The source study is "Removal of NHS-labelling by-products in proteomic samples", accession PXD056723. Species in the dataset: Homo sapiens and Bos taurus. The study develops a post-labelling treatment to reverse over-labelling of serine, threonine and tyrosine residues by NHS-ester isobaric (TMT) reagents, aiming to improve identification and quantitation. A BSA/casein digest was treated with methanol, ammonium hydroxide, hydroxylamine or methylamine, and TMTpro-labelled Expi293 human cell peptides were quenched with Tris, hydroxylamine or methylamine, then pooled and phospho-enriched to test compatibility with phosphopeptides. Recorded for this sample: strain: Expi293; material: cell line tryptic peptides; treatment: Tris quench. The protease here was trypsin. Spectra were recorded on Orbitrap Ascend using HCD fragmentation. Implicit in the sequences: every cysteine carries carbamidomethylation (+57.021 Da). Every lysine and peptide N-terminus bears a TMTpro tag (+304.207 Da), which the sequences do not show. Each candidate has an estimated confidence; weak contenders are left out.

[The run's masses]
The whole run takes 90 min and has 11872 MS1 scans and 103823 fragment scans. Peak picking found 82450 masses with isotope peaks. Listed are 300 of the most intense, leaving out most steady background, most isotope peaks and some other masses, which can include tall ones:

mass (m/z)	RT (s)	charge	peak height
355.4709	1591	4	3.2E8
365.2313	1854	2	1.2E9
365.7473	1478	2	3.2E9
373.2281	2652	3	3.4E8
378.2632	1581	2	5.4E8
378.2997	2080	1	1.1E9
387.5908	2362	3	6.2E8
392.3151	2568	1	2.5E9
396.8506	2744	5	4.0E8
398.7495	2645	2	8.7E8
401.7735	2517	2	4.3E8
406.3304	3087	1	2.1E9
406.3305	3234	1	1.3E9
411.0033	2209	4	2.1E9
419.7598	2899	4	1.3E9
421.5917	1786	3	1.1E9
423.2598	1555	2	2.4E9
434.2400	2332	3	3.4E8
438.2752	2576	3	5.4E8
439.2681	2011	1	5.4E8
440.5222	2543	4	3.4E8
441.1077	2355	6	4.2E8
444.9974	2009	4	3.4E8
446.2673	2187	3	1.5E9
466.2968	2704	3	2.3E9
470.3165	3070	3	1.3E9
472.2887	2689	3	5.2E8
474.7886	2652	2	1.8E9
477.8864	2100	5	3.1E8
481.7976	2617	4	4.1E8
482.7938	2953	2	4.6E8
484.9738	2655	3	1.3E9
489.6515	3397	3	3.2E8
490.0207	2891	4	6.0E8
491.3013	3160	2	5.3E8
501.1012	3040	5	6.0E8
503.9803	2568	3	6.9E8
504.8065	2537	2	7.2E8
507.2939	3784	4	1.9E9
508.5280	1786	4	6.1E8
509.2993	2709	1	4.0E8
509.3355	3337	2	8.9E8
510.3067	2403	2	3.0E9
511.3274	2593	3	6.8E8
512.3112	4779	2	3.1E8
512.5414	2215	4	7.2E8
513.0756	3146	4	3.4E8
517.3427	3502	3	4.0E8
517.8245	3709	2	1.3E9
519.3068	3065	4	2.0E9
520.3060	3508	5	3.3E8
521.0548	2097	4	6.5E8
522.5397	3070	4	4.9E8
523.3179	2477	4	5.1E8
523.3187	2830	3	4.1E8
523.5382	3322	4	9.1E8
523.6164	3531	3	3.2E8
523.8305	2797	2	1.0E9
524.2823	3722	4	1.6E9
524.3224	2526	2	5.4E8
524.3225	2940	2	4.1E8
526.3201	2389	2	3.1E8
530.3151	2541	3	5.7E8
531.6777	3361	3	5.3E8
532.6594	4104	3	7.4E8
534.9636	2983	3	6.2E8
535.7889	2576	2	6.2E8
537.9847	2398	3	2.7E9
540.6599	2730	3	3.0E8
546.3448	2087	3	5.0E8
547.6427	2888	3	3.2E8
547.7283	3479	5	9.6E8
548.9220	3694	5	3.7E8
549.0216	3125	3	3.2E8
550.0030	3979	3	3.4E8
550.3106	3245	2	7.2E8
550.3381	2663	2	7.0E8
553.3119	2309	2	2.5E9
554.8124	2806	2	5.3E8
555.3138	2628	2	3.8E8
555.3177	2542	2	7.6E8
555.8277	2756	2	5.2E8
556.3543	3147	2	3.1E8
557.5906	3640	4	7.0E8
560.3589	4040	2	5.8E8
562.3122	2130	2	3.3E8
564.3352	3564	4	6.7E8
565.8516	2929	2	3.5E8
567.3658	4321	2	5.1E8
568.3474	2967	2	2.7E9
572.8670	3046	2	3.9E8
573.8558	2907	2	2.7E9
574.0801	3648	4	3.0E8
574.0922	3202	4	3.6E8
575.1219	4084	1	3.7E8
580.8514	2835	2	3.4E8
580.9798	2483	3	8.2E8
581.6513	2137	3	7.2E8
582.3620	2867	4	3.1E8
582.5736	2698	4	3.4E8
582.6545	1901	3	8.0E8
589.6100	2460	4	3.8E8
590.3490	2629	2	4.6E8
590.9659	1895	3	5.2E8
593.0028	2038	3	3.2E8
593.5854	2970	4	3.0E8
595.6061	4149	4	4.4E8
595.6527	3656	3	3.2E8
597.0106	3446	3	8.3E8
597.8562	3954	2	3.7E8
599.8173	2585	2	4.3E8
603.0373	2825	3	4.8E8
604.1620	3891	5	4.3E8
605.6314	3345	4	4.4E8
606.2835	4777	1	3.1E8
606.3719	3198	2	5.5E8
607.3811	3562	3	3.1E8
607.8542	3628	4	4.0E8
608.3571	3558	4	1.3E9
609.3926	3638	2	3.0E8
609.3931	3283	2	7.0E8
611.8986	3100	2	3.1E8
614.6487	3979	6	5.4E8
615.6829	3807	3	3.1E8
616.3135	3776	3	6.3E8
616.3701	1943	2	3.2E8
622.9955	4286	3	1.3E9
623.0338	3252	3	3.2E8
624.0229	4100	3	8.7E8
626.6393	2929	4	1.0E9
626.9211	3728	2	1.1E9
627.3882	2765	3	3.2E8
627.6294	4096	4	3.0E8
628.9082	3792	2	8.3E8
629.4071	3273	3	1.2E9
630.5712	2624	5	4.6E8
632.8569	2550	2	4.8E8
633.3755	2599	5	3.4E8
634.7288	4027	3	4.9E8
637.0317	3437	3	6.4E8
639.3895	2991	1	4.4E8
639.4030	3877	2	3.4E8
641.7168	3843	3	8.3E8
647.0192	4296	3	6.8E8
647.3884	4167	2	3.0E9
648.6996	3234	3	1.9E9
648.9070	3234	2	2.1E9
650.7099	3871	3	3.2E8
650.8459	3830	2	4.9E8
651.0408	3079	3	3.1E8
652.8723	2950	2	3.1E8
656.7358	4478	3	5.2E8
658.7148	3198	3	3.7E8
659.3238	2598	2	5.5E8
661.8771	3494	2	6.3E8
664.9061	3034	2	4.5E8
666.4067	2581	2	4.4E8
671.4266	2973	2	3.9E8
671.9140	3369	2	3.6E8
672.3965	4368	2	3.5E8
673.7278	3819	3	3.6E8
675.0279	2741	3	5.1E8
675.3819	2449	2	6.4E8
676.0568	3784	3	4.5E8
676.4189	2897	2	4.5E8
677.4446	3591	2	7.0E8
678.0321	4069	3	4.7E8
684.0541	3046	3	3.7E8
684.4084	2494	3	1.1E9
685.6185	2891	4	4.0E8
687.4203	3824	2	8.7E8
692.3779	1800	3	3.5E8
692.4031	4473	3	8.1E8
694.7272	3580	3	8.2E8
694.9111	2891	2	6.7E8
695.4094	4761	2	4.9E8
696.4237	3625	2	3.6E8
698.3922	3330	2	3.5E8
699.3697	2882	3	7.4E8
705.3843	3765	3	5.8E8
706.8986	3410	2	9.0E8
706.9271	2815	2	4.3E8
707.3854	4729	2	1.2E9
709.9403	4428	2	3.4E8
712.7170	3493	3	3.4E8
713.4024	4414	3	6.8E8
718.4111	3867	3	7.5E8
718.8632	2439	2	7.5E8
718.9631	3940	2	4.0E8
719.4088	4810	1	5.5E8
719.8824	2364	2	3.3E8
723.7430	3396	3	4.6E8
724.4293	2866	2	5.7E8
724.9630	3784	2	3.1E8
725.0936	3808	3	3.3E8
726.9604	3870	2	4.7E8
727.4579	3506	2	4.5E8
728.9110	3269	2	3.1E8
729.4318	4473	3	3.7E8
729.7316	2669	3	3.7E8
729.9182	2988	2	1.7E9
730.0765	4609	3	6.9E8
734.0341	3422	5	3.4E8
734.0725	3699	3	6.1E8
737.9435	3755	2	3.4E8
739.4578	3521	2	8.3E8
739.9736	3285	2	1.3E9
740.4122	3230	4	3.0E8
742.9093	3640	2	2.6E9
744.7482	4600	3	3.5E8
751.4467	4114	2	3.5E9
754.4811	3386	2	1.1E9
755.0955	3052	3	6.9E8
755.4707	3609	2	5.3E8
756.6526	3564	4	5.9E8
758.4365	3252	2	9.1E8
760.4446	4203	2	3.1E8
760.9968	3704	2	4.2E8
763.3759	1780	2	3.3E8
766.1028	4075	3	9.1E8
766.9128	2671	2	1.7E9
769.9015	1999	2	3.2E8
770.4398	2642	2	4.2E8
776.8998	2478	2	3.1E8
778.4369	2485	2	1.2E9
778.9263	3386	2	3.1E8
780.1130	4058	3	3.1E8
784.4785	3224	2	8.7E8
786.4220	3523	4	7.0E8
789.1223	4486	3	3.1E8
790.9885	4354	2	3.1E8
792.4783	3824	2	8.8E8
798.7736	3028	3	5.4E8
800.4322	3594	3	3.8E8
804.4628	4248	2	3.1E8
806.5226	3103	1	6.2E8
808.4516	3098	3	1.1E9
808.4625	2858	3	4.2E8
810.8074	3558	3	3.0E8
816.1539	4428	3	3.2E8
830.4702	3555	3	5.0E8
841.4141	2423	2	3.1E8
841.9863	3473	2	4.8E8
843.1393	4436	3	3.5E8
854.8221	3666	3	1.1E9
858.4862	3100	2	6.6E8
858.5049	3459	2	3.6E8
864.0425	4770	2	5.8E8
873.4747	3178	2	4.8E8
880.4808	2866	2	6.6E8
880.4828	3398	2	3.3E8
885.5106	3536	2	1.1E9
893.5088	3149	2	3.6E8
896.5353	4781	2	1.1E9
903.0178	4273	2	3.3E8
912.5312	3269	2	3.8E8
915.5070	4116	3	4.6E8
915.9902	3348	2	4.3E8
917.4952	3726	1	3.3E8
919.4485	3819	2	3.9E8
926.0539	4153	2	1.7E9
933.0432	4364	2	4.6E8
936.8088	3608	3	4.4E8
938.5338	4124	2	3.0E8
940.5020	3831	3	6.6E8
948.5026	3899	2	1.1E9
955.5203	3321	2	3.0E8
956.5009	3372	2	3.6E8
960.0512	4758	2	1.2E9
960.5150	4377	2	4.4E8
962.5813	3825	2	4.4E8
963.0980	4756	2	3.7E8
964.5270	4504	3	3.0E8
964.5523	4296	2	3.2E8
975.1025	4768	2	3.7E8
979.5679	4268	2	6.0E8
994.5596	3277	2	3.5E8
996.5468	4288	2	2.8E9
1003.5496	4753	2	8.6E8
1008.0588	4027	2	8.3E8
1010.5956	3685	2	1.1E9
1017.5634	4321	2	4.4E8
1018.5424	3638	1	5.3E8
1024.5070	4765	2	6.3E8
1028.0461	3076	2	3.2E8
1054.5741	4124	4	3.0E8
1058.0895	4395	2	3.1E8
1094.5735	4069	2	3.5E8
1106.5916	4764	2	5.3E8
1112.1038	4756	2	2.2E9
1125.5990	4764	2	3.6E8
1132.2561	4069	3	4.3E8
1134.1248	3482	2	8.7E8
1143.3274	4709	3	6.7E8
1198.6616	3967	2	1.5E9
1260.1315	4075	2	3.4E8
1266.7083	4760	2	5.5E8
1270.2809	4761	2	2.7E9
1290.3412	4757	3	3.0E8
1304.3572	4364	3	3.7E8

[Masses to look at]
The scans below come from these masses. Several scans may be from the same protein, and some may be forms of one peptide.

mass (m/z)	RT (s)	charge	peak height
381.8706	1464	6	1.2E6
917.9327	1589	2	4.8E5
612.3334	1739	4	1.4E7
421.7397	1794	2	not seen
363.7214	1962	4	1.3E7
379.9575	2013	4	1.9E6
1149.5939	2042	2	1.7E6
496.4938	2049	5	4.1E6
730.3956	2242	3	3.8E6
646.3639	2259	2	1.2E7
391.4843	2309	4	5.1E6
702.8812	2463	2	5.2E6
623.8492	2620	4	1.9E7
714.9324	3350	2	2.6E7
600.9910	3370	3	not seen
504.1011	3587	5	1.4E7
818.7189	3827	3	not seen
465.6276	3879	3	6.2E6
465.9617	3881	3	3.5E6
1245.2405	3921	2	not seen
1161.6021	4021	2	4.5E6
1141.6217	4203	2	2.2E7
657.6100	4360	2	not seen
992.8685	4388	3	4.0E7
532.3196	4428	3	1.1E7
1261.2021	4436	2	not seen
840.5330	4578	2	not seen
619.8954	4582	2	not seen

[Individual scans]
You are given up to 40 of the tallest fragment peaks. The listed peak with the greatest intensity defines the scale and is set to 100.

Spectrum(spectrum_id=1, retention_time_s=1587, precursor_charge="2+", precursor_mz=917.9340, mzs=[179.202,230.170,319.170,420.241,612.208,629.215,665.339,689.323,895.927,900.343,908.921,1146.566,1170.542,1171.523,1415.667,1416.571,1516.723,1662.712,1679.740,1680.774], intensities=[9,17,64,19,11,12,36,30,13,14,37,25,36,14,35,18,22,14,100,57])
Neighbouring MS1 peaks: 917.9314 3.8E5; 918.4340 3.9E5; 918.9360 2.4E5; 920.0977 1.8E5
Peaks accounted for: 319.170 y3, 689.323 y7, 1170.542 y12, 1415.667 y15, 420.241 b1, 665.339 b4, 1146.566 b9, 1516.723 b13, 908.921 p-H2O^2
Putative IDs: {"DTGSPPASEGPTDGSR": "fairly high, 90%"}

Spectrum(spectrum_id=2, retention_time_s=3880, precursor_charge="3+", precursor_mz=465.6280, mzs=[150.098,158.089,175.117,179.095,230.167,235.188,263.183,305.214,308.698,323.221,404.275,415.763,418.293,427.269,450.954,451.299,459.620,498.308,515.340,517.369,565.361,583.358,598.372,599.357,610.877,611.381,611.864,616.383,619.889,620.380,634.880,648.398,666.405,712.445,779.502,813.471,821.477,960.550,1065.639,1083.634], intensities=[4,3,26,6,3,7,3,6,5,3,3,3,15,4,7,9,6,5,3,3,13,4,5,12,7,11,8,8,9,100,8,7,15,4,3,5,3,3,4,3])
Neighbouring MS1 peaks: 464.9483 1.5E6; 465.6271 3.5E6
Peaks accounted for: 175.117 y1, 515.340 y4, 616.383 y5, 308.698 y5^2, 415.763 y7^2, 418.293 b1, 565.361 b2, 666.405 b3, 779.502 b4, 610.877 b8^2, 158.089 y1-NH3, 427.269 y3-NH3, 498.308 y4-NH3, 598.372 y5-H2O, 599.357 y5-NH3, 712.445 y6-NH3, 813.471 y7-NH3, 960.550 y8-NH3, 648.398 b3-H2O, 459.620 p-H2O^3, 305.214 intact tag
Putative IDs: {"LFTLTALRR": "high, 99%"}

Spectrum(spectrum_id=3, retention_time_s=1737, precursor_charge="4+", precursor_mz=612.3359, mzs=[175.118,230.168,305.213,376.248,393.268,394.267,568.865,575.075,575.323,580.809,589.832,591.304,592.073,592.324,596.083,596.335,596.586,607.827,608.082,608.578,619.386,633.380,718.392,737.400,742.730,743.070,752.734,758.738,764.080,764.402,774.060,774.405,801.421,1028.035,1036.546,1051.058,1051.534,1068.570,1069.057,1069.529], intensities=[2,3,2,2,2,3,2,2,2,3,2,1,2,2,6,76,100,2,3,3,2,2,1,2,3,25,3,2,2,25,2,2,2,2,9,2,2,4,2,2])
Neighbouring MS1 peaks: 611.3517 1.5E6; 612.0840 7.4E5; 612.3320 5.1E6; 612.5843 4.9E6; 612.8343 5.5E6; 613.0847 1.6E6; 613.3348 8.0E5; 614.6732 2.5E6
Peaks accounted for: 175.118 y1, 718.392 y6, 376.248 b1, 568.865 b5^2, 633.380 b6^2, 596.335 p-CH4SO^4, 607.827 p-H2O^4, 608.082 p-NH3^4, 305.213 intact tag, 596.586 p-CH4SO^4 iso1
Putative IDs: {"ALSKQEM[Oxidation]ASASSSQR[Dimethyl]GR": "very low, 35%", "something else": "medium, 65%"}

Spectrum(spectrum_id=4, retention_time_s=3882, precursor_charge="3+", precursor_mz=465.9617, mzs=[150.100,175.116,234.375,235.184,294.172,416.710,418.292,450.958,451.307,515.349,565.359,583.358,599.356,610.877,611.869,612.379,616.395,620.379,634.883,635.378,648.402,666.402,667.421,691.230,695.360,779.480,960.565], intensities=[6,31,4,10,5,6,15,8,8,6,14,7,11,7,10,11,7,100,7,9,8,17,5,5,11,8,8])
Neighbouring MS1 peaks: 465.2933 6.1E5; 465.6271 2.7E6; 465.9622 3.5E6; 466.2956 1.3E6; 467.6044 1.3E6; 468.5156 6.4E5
Peaks accounted for: 175.116 y1, 418.292 b1, 565.359 b2, 666.402 b3, 779.480 b4, 610.877 b8^2, 599.356 y5-NH3, 648.402 b3-H2O
Putative IDs: {"LFTLTALRR as its M+1 isotope": "high, 99%"}

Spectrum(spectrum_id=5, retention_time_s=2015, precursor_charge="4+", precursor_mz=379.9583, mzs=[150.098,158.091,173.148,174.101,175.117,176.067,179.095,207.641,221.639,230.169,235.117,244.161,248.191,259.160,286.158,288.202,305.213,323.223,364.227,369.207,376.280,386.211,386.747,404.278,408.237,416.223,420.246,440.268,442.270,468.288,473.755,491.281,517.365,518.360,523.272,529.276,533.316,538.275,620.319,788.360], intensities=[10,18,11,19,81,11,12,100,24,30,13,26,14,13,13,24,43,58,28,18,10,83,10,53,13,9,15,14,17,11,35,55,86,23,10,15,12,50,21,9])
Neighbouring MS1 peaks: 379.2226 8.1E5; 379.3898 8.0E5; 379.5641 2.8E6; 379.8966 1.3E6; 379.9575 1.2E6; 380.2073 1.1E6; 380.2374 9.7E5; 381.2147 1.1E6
Peaks accounted for: 175.117 y1, 288.202 y2, 408.237 y6^2, 473.755 y7^2, 538.275 y8^2, 442.270 b1, 221.639 b1^2, 286.158 b2^2, 158.091 y1-NH3, 529.276 y8-H2O^2, 305.213 intact tag
Putative IDs: {"HEMLREELR": "high, 99%"}

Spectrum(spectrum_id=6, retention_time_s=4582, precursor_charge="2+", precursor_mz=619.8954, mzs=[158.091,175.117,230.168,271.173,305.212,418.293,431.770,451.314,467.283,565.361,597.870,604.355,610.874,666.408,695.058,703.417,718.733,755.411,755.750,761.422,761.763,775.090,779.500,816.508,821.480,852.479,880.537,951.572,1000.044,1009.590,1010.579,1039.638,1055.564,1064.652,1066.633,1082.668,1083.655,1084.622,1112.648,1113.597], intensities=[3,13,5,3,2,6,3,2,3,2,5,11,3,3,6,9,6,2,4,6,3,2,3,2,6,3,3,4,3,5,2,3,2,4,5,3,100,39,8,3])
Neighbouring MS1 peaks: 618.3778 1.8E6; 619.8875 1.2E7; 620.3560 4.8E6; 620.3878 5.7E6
Relative to scan 2, this peptide measures about 156.09 Da lighter. The peaks in common include that scan's b1, b2, b3 and y1.
Peaks accounted for: 175.117 y1, 821.480 y7, 418.293 b1, 565.361 b2, 666.408 b3, 880.537 b5, 951.572 b6, 1064.652 b7, 158.091 y1-NH3, 271.173 y2-NH3, 305.212 intact tag
Putative IDs: {"LFTLTALR": "fairly high, 90%"}

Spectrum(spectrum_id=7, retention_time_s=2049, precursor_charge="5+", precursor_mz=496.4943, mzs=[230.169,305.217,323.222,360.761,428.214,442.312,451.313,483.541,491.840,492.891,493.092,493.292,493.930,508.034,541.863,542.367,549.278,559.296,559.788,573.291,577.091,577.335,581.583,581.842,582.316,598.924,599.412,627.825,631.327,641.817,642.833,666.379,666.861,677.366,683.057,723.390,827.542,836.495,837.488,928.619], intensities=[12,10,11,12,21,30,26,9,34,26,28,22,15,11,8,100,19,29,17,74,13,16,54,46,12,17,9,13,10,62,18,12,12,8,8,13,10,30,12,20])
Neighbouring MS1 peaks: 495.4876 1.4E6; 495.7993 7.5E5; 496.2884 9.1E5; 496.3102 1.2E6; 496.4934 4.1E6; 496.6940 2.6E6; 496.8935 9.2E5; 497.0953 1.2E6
Peaks accounted for: 451.313 y1, 442.312 y2^2, 491.840 y3^2, 542.367 y4^2, 549.278 b2, 573.291 b8^2, 641.817 b9^2, 428.214 b9^3, 492.891 p-H2O^5, 493.092 p-NH3^5, 493.292 p-NH3^5 iso1
Putative IDs: {"EDSQRPGAHLTVKK": "high, 99%"}

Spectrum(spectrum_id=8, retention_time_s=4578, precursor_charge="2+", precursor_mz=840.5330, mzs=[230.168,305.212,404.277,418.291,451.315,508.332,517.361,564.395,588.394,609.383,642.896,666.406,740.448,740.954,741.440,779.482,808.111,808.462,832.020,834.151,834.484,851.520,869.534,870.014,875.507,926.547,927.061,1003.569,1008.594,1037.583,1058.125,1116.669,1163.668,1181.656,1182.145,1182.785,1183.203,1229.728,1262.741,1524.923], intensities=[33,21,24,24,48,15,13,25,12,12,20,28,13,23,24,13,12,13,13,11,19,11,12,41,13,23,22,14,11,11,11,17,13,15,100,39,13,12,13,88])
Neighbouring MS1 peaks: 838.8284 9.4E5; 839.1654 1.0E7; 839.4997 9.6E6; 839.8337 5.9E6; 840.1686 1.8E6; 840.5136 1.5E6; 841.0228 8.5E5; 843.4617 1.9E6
Peaks accounted for: 451.315 y1, 564.395 y2, 1163.668 y8, 1262.741 y9, 418.291 b1, 517.361 b2, 588.394 b3, 875.507 b6, 1003.569 b7, 1116.669 b8, 1229.728 b9, 832.020 p-NH3^2, 305.212 intact tag
Putative IDs: {"LVASAEQLLK": "fairly high, 90%"}

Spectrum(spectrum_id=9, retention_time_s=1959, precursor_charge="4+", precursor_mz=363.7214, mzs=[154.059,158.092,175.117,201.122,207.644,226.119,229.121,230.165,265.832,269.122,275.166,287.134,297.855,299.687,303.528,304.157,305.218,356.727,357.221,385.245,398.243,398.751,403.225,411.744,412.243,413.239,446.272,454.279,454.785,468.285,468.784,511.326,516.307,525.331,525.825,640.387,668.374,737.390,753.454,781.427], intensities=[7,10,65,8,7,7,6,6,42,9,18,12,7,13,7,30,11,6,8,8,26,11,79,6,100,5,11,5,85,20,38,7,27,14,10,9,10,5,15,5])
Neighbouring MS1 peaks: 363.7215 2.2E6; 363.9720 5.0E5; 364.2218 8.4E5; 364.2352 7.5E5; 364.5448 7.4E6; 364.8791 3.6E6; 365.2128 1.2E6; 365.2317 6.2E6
Peaks accounted for: 175.117 y1, 304.157 y2, 403.225 y3, 516.307 y4, 299.687 b2^2, 412.243 b4^2, 275.166 b4^3, 468.784 b5^2, 525.331 b6^2, 158.092 y1-NH3, 287.134 y2-NH3
Putative IDs: {"HRPQLLVER": "high, 99%"}

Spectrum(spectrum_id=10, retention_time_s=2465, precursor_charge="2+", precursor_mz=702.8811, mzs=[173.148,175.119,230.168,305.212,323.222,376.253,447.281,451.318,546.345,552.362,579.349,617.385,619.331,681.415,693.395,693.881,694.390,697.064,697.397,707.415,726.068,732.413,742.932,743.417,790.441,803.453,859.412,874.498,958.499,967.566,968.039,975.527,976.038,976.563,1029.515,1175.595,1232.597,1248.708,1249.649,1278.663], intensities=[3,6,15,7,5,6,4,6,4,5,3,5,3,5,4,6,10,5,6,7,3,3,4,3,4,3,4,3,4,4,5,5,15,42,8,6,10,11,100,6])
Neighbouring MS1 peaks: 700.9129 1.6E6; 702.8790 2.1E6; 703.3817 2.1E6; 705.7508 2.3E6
Peaks accounted for: 175.119 y1, 859.412 y7, 958.499 y8, 1029.515 y9, 376.253 b1, 447.281 b2, 546.345 b3, 617.385 b4, 803.453 b5, 874.498 b6, 693.881 p-H2O^2, 305.212 intact tag
Putative IDs: {"AAVAWANQNR": "fairly high, 90%"}

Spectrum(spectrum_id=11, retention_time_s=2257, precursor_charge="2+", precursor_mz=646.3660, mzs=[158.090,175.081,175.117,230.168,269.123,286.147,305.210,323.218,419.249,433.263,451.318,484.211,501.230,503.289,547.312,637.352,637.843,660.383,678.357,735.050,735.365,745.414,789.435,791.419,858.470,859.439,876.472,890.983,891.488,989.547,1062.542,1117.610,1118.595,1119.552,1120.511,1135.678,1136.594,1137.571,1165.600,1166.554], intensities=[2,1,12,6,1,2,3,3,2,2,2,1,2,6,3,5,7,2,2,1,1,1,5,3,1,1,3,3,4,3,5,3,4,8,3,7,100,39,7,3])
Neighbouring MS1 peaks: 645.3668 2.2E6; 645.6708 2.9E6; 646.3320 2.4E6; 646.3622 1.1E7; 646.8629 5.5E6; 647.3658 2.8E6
Peaks accounted for: 175.117 y1, 503.289 y4, 745.414 y6, 419.249 b1, 547.312 b2, 660.383 b3, 789.435 b4, 876.472 b5, 989.547 b6, 1117.610 b7, 158.090 y1-NH3, 286.147 y2-NH3, 859.439 b5-NH3, 637.352 p-H2O^2, 637.843 p-NH3^2, 305.210 intact tag
Putative IDs: {"NQLESLQR": "high, 99%"}

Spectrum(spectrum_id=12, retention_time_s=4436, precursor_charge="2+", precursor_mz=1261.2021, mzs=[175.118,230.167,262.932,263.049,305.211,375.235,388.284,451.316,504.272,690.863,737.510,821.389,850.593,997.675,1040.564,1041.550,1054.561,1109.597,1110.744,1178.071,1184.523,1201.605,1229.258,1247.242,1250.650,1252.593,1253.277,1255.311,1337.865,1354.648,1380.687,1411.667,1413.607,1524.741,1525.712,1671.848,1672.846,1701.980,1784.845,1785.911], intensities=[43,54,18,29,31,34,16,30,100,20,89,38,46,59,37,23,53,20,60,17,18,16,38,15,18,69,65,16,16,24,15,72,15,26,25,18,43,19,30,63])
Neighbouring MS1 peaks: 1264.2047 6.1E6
Peaks accounted for: 175.118 y1, 375.235 y3, 504.272 y4, 821.389 y7, 1184.523 y10, 1354.648 y12, 1411.667 y13, 1524.741 y14, 1671.848 y15, 737.510 b1, 850.593 b2, 997.675 b3, 1110.744 b4, 1337.865 b7, 305.211 intact tag
Putative IDs: {"KLFIGGLSFETTDESLR": "high, 99%"}

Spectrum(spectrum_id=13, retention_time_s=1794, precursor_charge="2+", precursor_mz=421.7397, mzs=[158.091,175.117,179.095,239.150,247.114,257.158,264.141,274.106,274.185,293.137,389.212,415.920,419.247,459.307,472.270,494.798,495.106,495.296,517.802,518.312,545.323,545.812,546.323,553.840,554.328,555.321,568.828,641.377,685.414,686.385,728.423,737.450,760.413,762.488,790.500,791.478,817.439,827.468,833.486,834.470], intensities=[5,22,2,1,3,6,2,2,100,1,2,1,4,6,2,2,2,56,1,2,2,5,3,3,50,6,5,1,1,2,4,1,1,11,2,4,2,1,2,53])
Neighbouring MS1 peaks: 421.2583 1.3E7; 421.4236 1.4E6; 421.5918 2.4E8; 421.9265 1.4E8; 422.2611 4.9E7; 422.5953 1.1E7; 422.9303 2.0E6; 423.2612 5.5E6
Peaks accounted for: none
Putative IDs: unknown

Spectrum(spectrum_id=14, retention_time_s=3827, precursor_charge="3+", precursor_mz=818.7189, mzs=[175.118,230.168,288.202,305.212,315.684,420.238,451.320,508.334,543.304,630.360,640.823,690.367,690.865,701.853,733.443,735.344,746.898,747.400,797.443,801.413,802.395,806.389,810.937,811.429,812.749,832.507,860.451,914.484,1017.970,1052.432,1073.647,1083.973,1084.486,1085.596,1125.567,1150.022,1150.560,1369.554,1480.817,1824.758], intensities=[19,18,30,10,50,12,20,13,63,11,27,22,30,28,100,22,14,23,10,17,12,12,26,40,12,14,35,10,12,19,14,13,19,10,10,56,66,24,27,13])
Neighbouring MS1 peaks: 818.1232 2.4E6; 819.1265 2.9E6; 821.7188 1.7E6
Peaks accounted for: 175.118 y1, 288.202 y2, 630.360 y5, 315.684 y5^2, 1085.596 y10, 543.304 y10^2, 701.853 y13^2, 1017.970 y19^2, 420.238 b1, 735.344 b4, 806.389 b5, 1052.432 b7, 1369.554 b10, 1824.758 b15, 1083.973 b18^2, 305.212 intact tag
Putative IDs: {"DAEDAMDAMDGAVLDGRELR": "fairly high, 90%"}

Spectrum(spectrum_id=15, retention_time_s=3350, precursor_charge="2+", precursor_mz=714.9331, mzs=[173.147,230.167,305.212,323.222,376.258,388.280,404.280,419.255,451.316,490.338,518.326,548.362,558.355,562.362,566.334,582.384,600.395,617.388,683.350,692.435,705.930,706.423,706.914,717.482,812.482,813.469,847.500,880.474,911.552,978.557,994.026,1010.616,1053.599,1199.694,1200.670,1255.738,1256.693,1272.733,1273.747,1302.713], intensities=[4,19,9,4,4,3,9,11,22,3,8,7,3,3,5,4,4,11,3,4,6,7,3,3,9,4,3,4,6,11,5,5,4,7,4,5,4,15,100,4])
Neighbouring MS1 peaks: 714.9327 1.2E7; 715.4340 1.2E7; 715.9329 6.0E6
Peaks accounted for: 451.316 y1, 812.482 y4, 911.552 y5, 1010.616 y6, 419.255 b1, 518.326 b2, 617.388 b3, 978.557 b6, 490.338 a2, 705.930 p-H2O^2, 706.423 p-NH3^2, 305.212 intact tag
Putative IDs: {"NVVVFDK": "high, 98%"}

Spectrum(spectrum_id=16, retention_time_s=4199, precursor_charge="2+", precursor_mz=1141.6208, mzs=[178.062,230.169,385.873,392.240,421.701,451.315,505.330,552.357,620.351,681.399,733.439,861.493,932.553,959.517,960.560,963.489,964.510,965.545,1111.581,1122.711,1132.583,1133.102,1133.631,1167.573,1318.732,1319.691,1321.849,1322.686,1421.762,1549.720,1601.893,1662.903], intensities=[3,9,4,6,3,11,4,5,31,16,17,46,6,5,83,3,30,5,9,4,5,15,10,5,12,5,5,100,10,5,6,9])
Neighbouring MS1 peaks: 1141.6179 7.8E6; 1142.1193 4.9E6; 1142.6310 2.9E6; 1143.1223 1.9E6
Peaks accounted for: 451.315 y1, 552.357 y2, 681.399 y3, 964.510 y6, 1111.581 y7, 1322.686 y9, 1421.762 y10, 1662.903 y12, 392.240 b1, 505.330 b2, 620.351 b3, 733.439 b4, 861.493 b5, 960.560 b6, 1318.732 b9, 1133.102 p-NH3^2
Putative IDs: {"SLDIQVPNFPADETK": "high, 99%"}

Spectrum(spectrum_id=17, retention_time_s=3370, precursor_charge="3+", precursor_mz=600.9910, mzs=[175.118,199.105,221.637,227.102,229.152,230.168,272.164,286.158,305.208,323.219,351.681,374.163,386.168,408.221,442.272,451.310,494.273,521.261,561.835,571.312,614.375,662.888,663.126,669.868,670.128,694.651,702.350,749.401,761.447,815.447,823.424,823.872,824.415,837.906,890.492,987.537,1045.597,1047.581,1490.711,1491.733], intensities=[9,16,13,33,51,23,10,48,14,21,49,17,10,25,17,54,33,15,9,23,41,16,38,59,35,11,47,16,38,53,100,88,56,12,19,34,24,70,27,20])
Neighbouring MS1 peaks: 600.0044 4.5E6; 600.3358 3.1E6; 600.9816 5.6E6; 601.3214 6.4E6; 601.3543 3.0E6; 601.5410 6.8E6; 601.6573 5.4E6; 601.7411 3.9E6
Compared with scan 5, this peptide measures about 284.15 Da heavier. Recurring here: scan 5's b1, b1^2, b2^2 and y1.
Peaks accounted for: 175.118 y1, 442.272 b1, 221.637 b1^2, 571.312 b2, 286.158 b2^2, 702.350 b3, 351.681 b3^2, 815.447 b4, 408.221 b4^2
Putative IDs: {"HEMLREELRQR": "high, 99%"}

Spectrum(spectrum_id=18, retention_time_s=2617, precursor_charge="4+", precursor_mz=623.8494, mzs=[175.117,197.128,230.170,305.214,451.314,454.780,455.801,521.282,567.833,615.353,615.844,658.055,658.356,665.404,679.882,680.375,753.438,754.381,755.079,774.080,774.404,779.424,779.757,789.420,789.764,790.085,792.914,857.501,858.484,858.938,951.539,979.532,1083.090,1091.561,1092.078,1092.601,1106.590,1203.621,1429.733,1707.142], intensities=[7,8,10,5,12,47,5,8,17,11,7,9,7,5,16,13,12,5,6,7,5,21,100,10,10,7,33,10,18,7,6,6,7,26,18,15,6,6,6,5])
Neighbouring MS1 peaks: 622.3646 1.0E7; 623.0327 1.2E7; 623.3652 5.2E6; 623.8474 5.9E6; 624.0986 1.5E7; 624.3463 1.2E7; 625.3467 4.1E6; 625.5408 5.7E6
Peaks accounted for: 175.117 y1, 454.780 y5^2, 567.833 y7^2, 658.055 y11^3, 521.282 b2, 615.353 b5^2, 679.882 b6^2, 792.914 b8^2, 305.214 intact tag
Putative IDs: {"TDFKEEPEPGFKR": "fairly high, 90%"}

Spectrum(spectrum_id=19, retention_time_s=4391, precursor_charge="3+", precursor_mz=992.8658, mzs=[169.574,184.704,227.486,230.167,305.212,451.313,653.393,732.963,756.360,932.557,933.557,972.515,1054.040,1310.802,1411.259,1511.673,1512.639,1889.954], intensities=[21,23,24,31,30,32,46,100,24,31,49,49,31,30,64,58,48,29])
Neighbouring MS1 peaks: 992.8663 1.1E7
Peaks accounted for: none
Putative IDs: no reliable match

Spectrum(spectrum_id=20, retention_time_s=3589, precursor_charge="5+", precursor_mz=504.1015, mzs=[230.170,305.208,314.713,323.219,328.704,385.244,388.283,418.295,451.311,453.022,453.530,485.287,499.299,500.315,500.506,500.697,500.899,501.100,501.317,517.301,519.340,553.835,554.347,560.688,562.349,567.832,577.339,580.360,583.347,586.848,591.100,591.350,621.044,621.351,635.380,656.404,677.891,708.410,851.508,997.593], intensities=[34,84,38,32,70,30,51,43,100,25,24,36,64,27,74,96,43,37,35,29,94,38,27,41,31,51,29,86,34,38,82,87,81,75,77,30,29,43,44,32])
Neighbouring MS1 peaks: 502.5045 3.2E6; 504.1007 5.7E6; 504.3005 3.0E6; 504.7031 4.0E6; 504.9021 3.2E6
Peaks accounted for: 451.311 y1, 580.360 y2, 708.410 y3, 635.380 y5^2, 583.347 y9^3, 621.044 y10^3, 418.295 b1, 519.340 b2, 656.404 b3, 328.704 b3^2, 385.244 b4^2, 997.593 b6, 499.299 b6^2, 567.832 b7^2, 560.688 b9^3, 562.349 y2-H2O, 500.506 p-H2O^5, 500.697 p-NH3^5, 500.899 p-NH3^5 iso1, 501.100 p-NH3^5 iso2
Putative IDs: {"LTHLIDHLKEQEK": "high, 99%"}

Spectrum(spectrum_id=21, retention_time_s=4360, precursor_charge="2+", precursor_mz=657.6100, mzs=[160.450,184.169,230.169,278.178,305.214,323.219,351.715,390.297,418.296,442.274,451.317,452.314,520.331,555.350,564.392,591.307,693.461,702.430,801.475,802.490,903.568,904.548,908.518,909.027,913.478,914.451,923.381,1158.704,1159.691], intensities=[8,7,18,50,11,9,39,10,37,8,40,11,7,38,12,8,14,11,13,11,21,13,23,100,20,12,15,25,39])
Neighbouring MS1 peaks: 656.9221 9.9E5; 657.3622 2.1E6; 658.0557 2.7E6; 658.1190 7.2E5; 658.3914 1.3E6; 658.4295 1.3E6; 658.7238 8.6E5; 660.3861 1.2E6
Peaks accounted for: none
Putative IDs: unassigned

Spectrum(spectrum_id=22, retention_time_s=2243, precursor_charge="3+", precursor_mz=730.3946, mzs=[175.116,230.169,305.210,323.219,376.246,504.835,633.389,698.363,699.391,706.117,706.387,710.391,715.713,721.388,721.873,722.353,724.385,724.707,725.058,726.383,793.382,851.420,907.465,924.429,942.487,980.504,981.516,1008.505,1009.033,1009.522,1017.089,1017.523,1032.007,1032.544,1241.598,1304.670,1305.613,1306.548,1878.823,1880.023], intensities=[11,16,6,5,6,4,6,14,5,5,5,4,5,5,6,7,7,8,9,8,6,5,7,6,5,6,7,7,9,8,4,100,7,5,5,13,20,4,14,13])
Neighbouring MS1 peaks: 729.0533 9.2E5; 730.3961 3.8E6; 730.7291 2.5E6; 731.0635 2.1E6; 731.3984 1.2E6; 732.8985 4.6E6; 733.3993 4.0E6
Peaks accounted for: 175.116 y1, 722.353 y7, 793.382 y8, 924.429 y9, 907.465 y14^2, 376.246 b1, 504.835 b4^2, 633.389 b6^2, 724.385 p-H2O^3
Putative IDs: {"ALSKQEMASASSSQR": "fairly high, 90%"}

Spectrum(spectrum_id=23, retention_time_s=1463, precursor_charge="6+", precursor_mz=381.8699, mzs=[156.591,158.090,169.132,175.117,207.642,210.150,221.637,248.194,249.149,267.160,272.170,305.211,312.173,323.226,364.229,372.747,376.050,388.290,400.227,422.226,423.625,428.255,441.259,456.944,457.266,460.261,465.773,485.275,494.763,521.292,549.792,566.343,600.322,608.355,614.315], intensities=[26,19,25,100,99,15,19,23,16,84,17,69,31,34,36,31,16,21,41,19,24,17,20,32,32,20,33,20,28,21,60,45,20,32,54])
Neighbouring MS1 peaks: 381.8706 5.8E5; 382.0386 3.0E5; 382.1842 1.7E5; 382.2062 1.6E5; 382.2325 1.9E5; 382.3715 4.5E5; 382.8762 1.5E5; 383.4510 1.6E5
Peaks accounted for: 175.117 y1, 312.173 y2, 156.591 y2^2, 372.747 y3^2, 465.773 y5^2, 221.637 b1^2, 485.275 b5^2, 549.792 b6^2, 614.315 b7^2, 158.090 y1-NH3, 364.229 y3-NH3^2, 428.255 y4-H2O^2, 457.266 y5-NH3^2, 521.292 y6-H2O^2, 305.211 intact tag
Putative IDs: {"HLREEEEEGEKHR": "high, 99%"}

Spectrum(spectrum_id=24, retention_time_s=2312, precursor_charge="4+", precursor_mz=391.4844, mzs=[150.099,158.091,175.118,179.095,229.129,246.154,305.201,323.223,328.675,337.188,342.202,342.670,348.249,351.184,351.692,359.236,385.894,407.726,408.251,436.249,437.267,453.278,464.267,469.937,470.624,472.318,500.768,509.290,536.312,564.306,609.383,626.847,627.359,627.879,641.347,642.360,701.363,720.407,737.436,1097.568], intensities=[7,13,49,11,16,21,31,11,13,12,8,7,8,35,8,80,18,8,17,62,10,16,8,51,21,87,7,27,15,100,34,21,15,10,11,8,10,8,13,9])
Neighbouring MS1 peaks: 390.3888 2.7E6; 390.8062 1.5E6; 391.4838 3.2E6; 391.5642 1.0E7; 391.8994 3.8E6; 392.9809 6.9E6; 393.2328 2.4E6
Peaks accounted for: none
Putative IDs: no reliable match

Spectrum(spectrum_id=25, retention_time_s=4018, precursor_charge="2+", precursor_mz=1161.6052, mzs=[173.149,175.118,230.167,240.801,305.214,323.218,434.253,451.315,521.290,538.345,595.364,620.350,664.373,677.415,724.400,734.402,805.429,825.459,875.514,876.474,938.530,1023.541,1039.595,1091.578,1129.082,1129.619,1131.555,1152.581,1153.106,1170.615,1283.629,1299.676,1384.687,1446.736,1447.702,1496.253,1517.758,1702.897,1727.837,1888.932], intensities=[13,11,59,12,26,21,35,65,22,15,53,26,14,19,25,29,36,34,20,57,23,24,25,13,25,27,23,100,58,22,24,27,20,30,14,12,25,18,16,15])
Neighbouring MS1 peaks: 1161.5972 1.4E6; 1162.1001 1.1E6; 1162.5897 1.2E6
Peaks accounted for: 451.315 y1, 538.345 y2, 595.364 y3, 724.400 y4, 825.459 y5, 938.530 y6, 1039.595 y7, 1170.615 y8, 1299.676 y9, 1446.736 y10, 1517.758 y11, 1702.897 y13, 1888.932 y15, 434.253 b1, 521.290 b2, 620.350 b3, 734.402 b4, 805.429 b5, 876.474 b6, 1023.541 b7, 1152.581 b8, 1283.629 b9, 1384.687 b10, 1727.837 b13, 1153.106 p-NH3^2, 305.214 intact tag
Putative IDs: {"ESVNAAFEMTLTEGSK": "high, 99%"}

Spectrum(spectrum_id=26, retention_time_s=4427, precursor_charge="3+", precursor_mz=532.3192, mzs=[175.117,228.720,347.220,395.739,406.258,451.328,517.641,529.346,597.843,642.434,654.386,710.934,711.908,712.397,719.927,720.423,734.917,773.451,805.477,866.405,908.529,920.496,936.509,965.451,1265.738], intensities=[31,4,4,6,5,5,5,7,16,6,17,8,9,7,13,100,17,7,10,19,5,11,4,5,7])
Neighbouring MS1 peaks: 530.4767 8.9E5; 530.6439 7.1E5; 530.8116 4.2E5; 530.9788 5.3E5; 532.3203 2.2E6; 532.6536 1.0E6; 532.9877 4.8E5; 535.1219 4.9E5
Peaks accounted for: 175.117 y1, 529.346 y4, 642.434 y5, 805.477 y6, 406.258 b1, 395.739 b4^2, 597.843 b7^2, 654.386 b8^2, 710.934 b9^2, 773.451 b4-NH3, 936.509 b5-NH3
Putative IDs: {"TLRDYLQLLR": "high, 99%"}

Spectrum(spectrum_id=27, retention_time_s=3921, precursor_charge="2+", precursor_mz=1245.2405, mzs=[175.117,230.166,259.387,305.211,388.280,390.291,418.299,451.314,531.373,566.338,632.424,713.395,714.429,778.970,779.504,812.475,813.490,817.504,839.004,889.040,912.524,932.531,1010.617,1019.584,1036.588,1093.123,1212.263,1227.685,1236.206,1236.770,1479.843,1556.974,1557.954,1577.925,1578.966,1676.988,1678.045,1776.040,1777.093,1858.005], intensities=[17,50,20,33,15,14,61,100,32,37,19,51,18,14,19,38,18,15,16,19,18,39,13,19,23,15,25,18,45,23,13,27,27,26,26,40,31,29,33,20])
Peaks accounted for: 451.314 y1, 566.338 y2, 713.395 y3, 812.475 y4, 1010.617 y6, 1556.974 y8, 778.970 y8^2, 418.299 b1, 531.373 b2, 632.424 b3, 817.504 b6, 932.531 b7, 1577.925 b10, 1676.988 b11, 839.004 b11^2, 1776.040 b12, 1019.584 b14^2, 1236.206 p-NH3^2, 305.211 intact tag
Putative IDs: {"ILTGGADKNVVVFDK as its M+1 isotope": "high, 99%"}

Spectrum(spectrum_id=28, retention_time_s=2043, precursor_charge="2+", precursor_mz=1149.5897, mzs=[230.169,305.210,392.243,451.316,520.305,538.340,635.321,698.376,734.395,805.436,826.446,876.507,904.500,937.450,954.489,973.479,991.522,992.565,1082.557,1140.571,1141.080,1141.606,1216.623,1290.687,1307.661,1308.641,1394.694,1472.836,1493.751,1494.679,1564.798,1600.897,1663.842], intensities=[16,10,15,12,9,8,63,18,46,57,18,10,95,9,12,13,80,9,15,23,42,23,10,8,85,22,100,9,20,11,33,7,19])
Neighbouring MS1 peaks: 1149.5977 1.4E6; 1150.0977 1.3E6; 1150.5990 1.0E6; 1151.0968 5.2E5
Peaks accounted for: 451.316 y1, 538.340 y2, 698.376 y3, 826.446 y4, 954.489 y5, 1082.557 y6, 1307.661 y8, 1394.694 y9, 1493.751 y10, 1564.798 y11, 1663.842 y12, 392.243 b1, 520.305 b2, 635.321 b3, 734.395 b4, 805.436 b5, 904.500 b6, 991.522 b7, 1216.623 b9, 937.450 y5-NH3, 876.507 a6, 1140.571 p-H2O^2, 1141.080 p-NH3^2, 305.210 intact tag
Putative IDs: {"SQDVAVSPQQQQCSK": "high, 99%"}

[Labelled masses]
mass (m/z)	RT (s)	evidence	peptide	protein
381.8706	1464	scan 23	HLREEEEEGEKHR	CCDC12
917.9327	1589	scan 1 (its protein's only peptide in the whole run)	DTGSPPASEGPTDGSR	ITFG2 (rests on one peptide)
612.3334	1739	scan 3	ALSKQEM[Oxidation]ASASSSQR[Dimethyl]GR (only a guess)	HNRNPA1 (or a close relative), if the peptide is right
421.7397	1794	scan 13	unassigned	-
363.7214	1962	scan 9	HRPQLLVER	QARS1
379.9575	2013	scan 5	HEMLREELR	PCM1
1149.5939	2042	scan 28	SQDVAVSPQQQQCSK	EDC3
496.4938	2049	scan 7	EDSQRPGAHLTVKK	HNRNPA1 (or a close relative)
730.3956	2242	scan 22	ALSKQEMASASSSQR	HNRNPA1 (or a close relative)
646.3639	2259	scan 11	NQLESLQR	SLC35A4
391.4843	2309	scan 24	unassigned	-
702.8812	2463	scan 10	AAVAWANQNR	EDC3
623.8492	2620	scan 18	TDFKEEPEPGFKR	QARS1
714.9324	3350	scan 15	NVVVFDK	PRPF19 (or a close relative)
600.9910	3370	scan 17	HEMLREELRQR	PCM1
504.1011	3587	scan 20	LTHLIDHLKEQEK	PCM1
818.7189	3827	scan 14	DAEDAMDAMDGAVLDGRELR	SRSF2
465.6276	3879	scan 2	LFTLTALRR	QARS1
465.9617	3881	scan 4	LFTLTALRR as its M+1 isotope	QARS1
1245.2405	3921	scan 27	ILTGGADKNVVVFDK as its M+1 isotope	PRPF19
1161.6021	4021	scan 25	ESVNAAFEMTLTEGSK	ECHS1
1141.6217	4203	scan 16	SLDIQVPNFPADETK	QARS1
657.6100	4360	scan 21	unassigned	-
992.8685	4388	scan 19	unassigned	-
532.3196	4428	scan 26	TLRDYLQLLR	SLC35A4
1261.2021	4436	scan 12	KLFIGGLSFETTDESLR	HNRNPA1 (or a close relative)
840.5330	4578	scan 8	LVASAEQLLK	DPP3
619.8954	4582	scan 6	LFTLTALR	QARS1

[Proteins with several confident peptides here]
- Scans 2, 4, 6, 9, 16 and 18: 5 peptides of Glutamine--tRNA ligase (QARS1, P47897). These scans cover residues 133-141, 516-524, 587-601 and 617-629 of its 775 residues.
- Scans 5, 17 and 20: 3 peptides of Pericentriolar material 1 protein (PCM1, Q15154). These scans cover residues 239-251 and 829-839 of its 2024 residues.
- Scans 7, 12 and 22: 3 peptides of Heterogeneous nuclear ribonucleoprotein A1 (HNRNPA1, P09651). These scans cover residues 15-31, 93-106 and 180-194 of its 372 residues. Each could also come from a close relative. Scan 3 may belong here too.
- Scans 10 and 28: 2 peptides of Enhancer of mRNA-decapping protein 3 (EDC3, Q96F86). These scans cover residues 125-139 and 427-436 of its 508 residues.
- Scans 11 and 26: 2 peptides of SLC35A4 upstream open reading frame protein (SLC35A4, L0R6Q1). These scans cover residues 19-26 and 90-99 of its 103 residues.
- Scans 15 and 27: 2 peptides of Pre-mRNA-processing factor 19 (PRPF19, Q9UMS4). These scans cover residues 237-251 of its 504 residues. 1 of the peptides could also come from a close relative.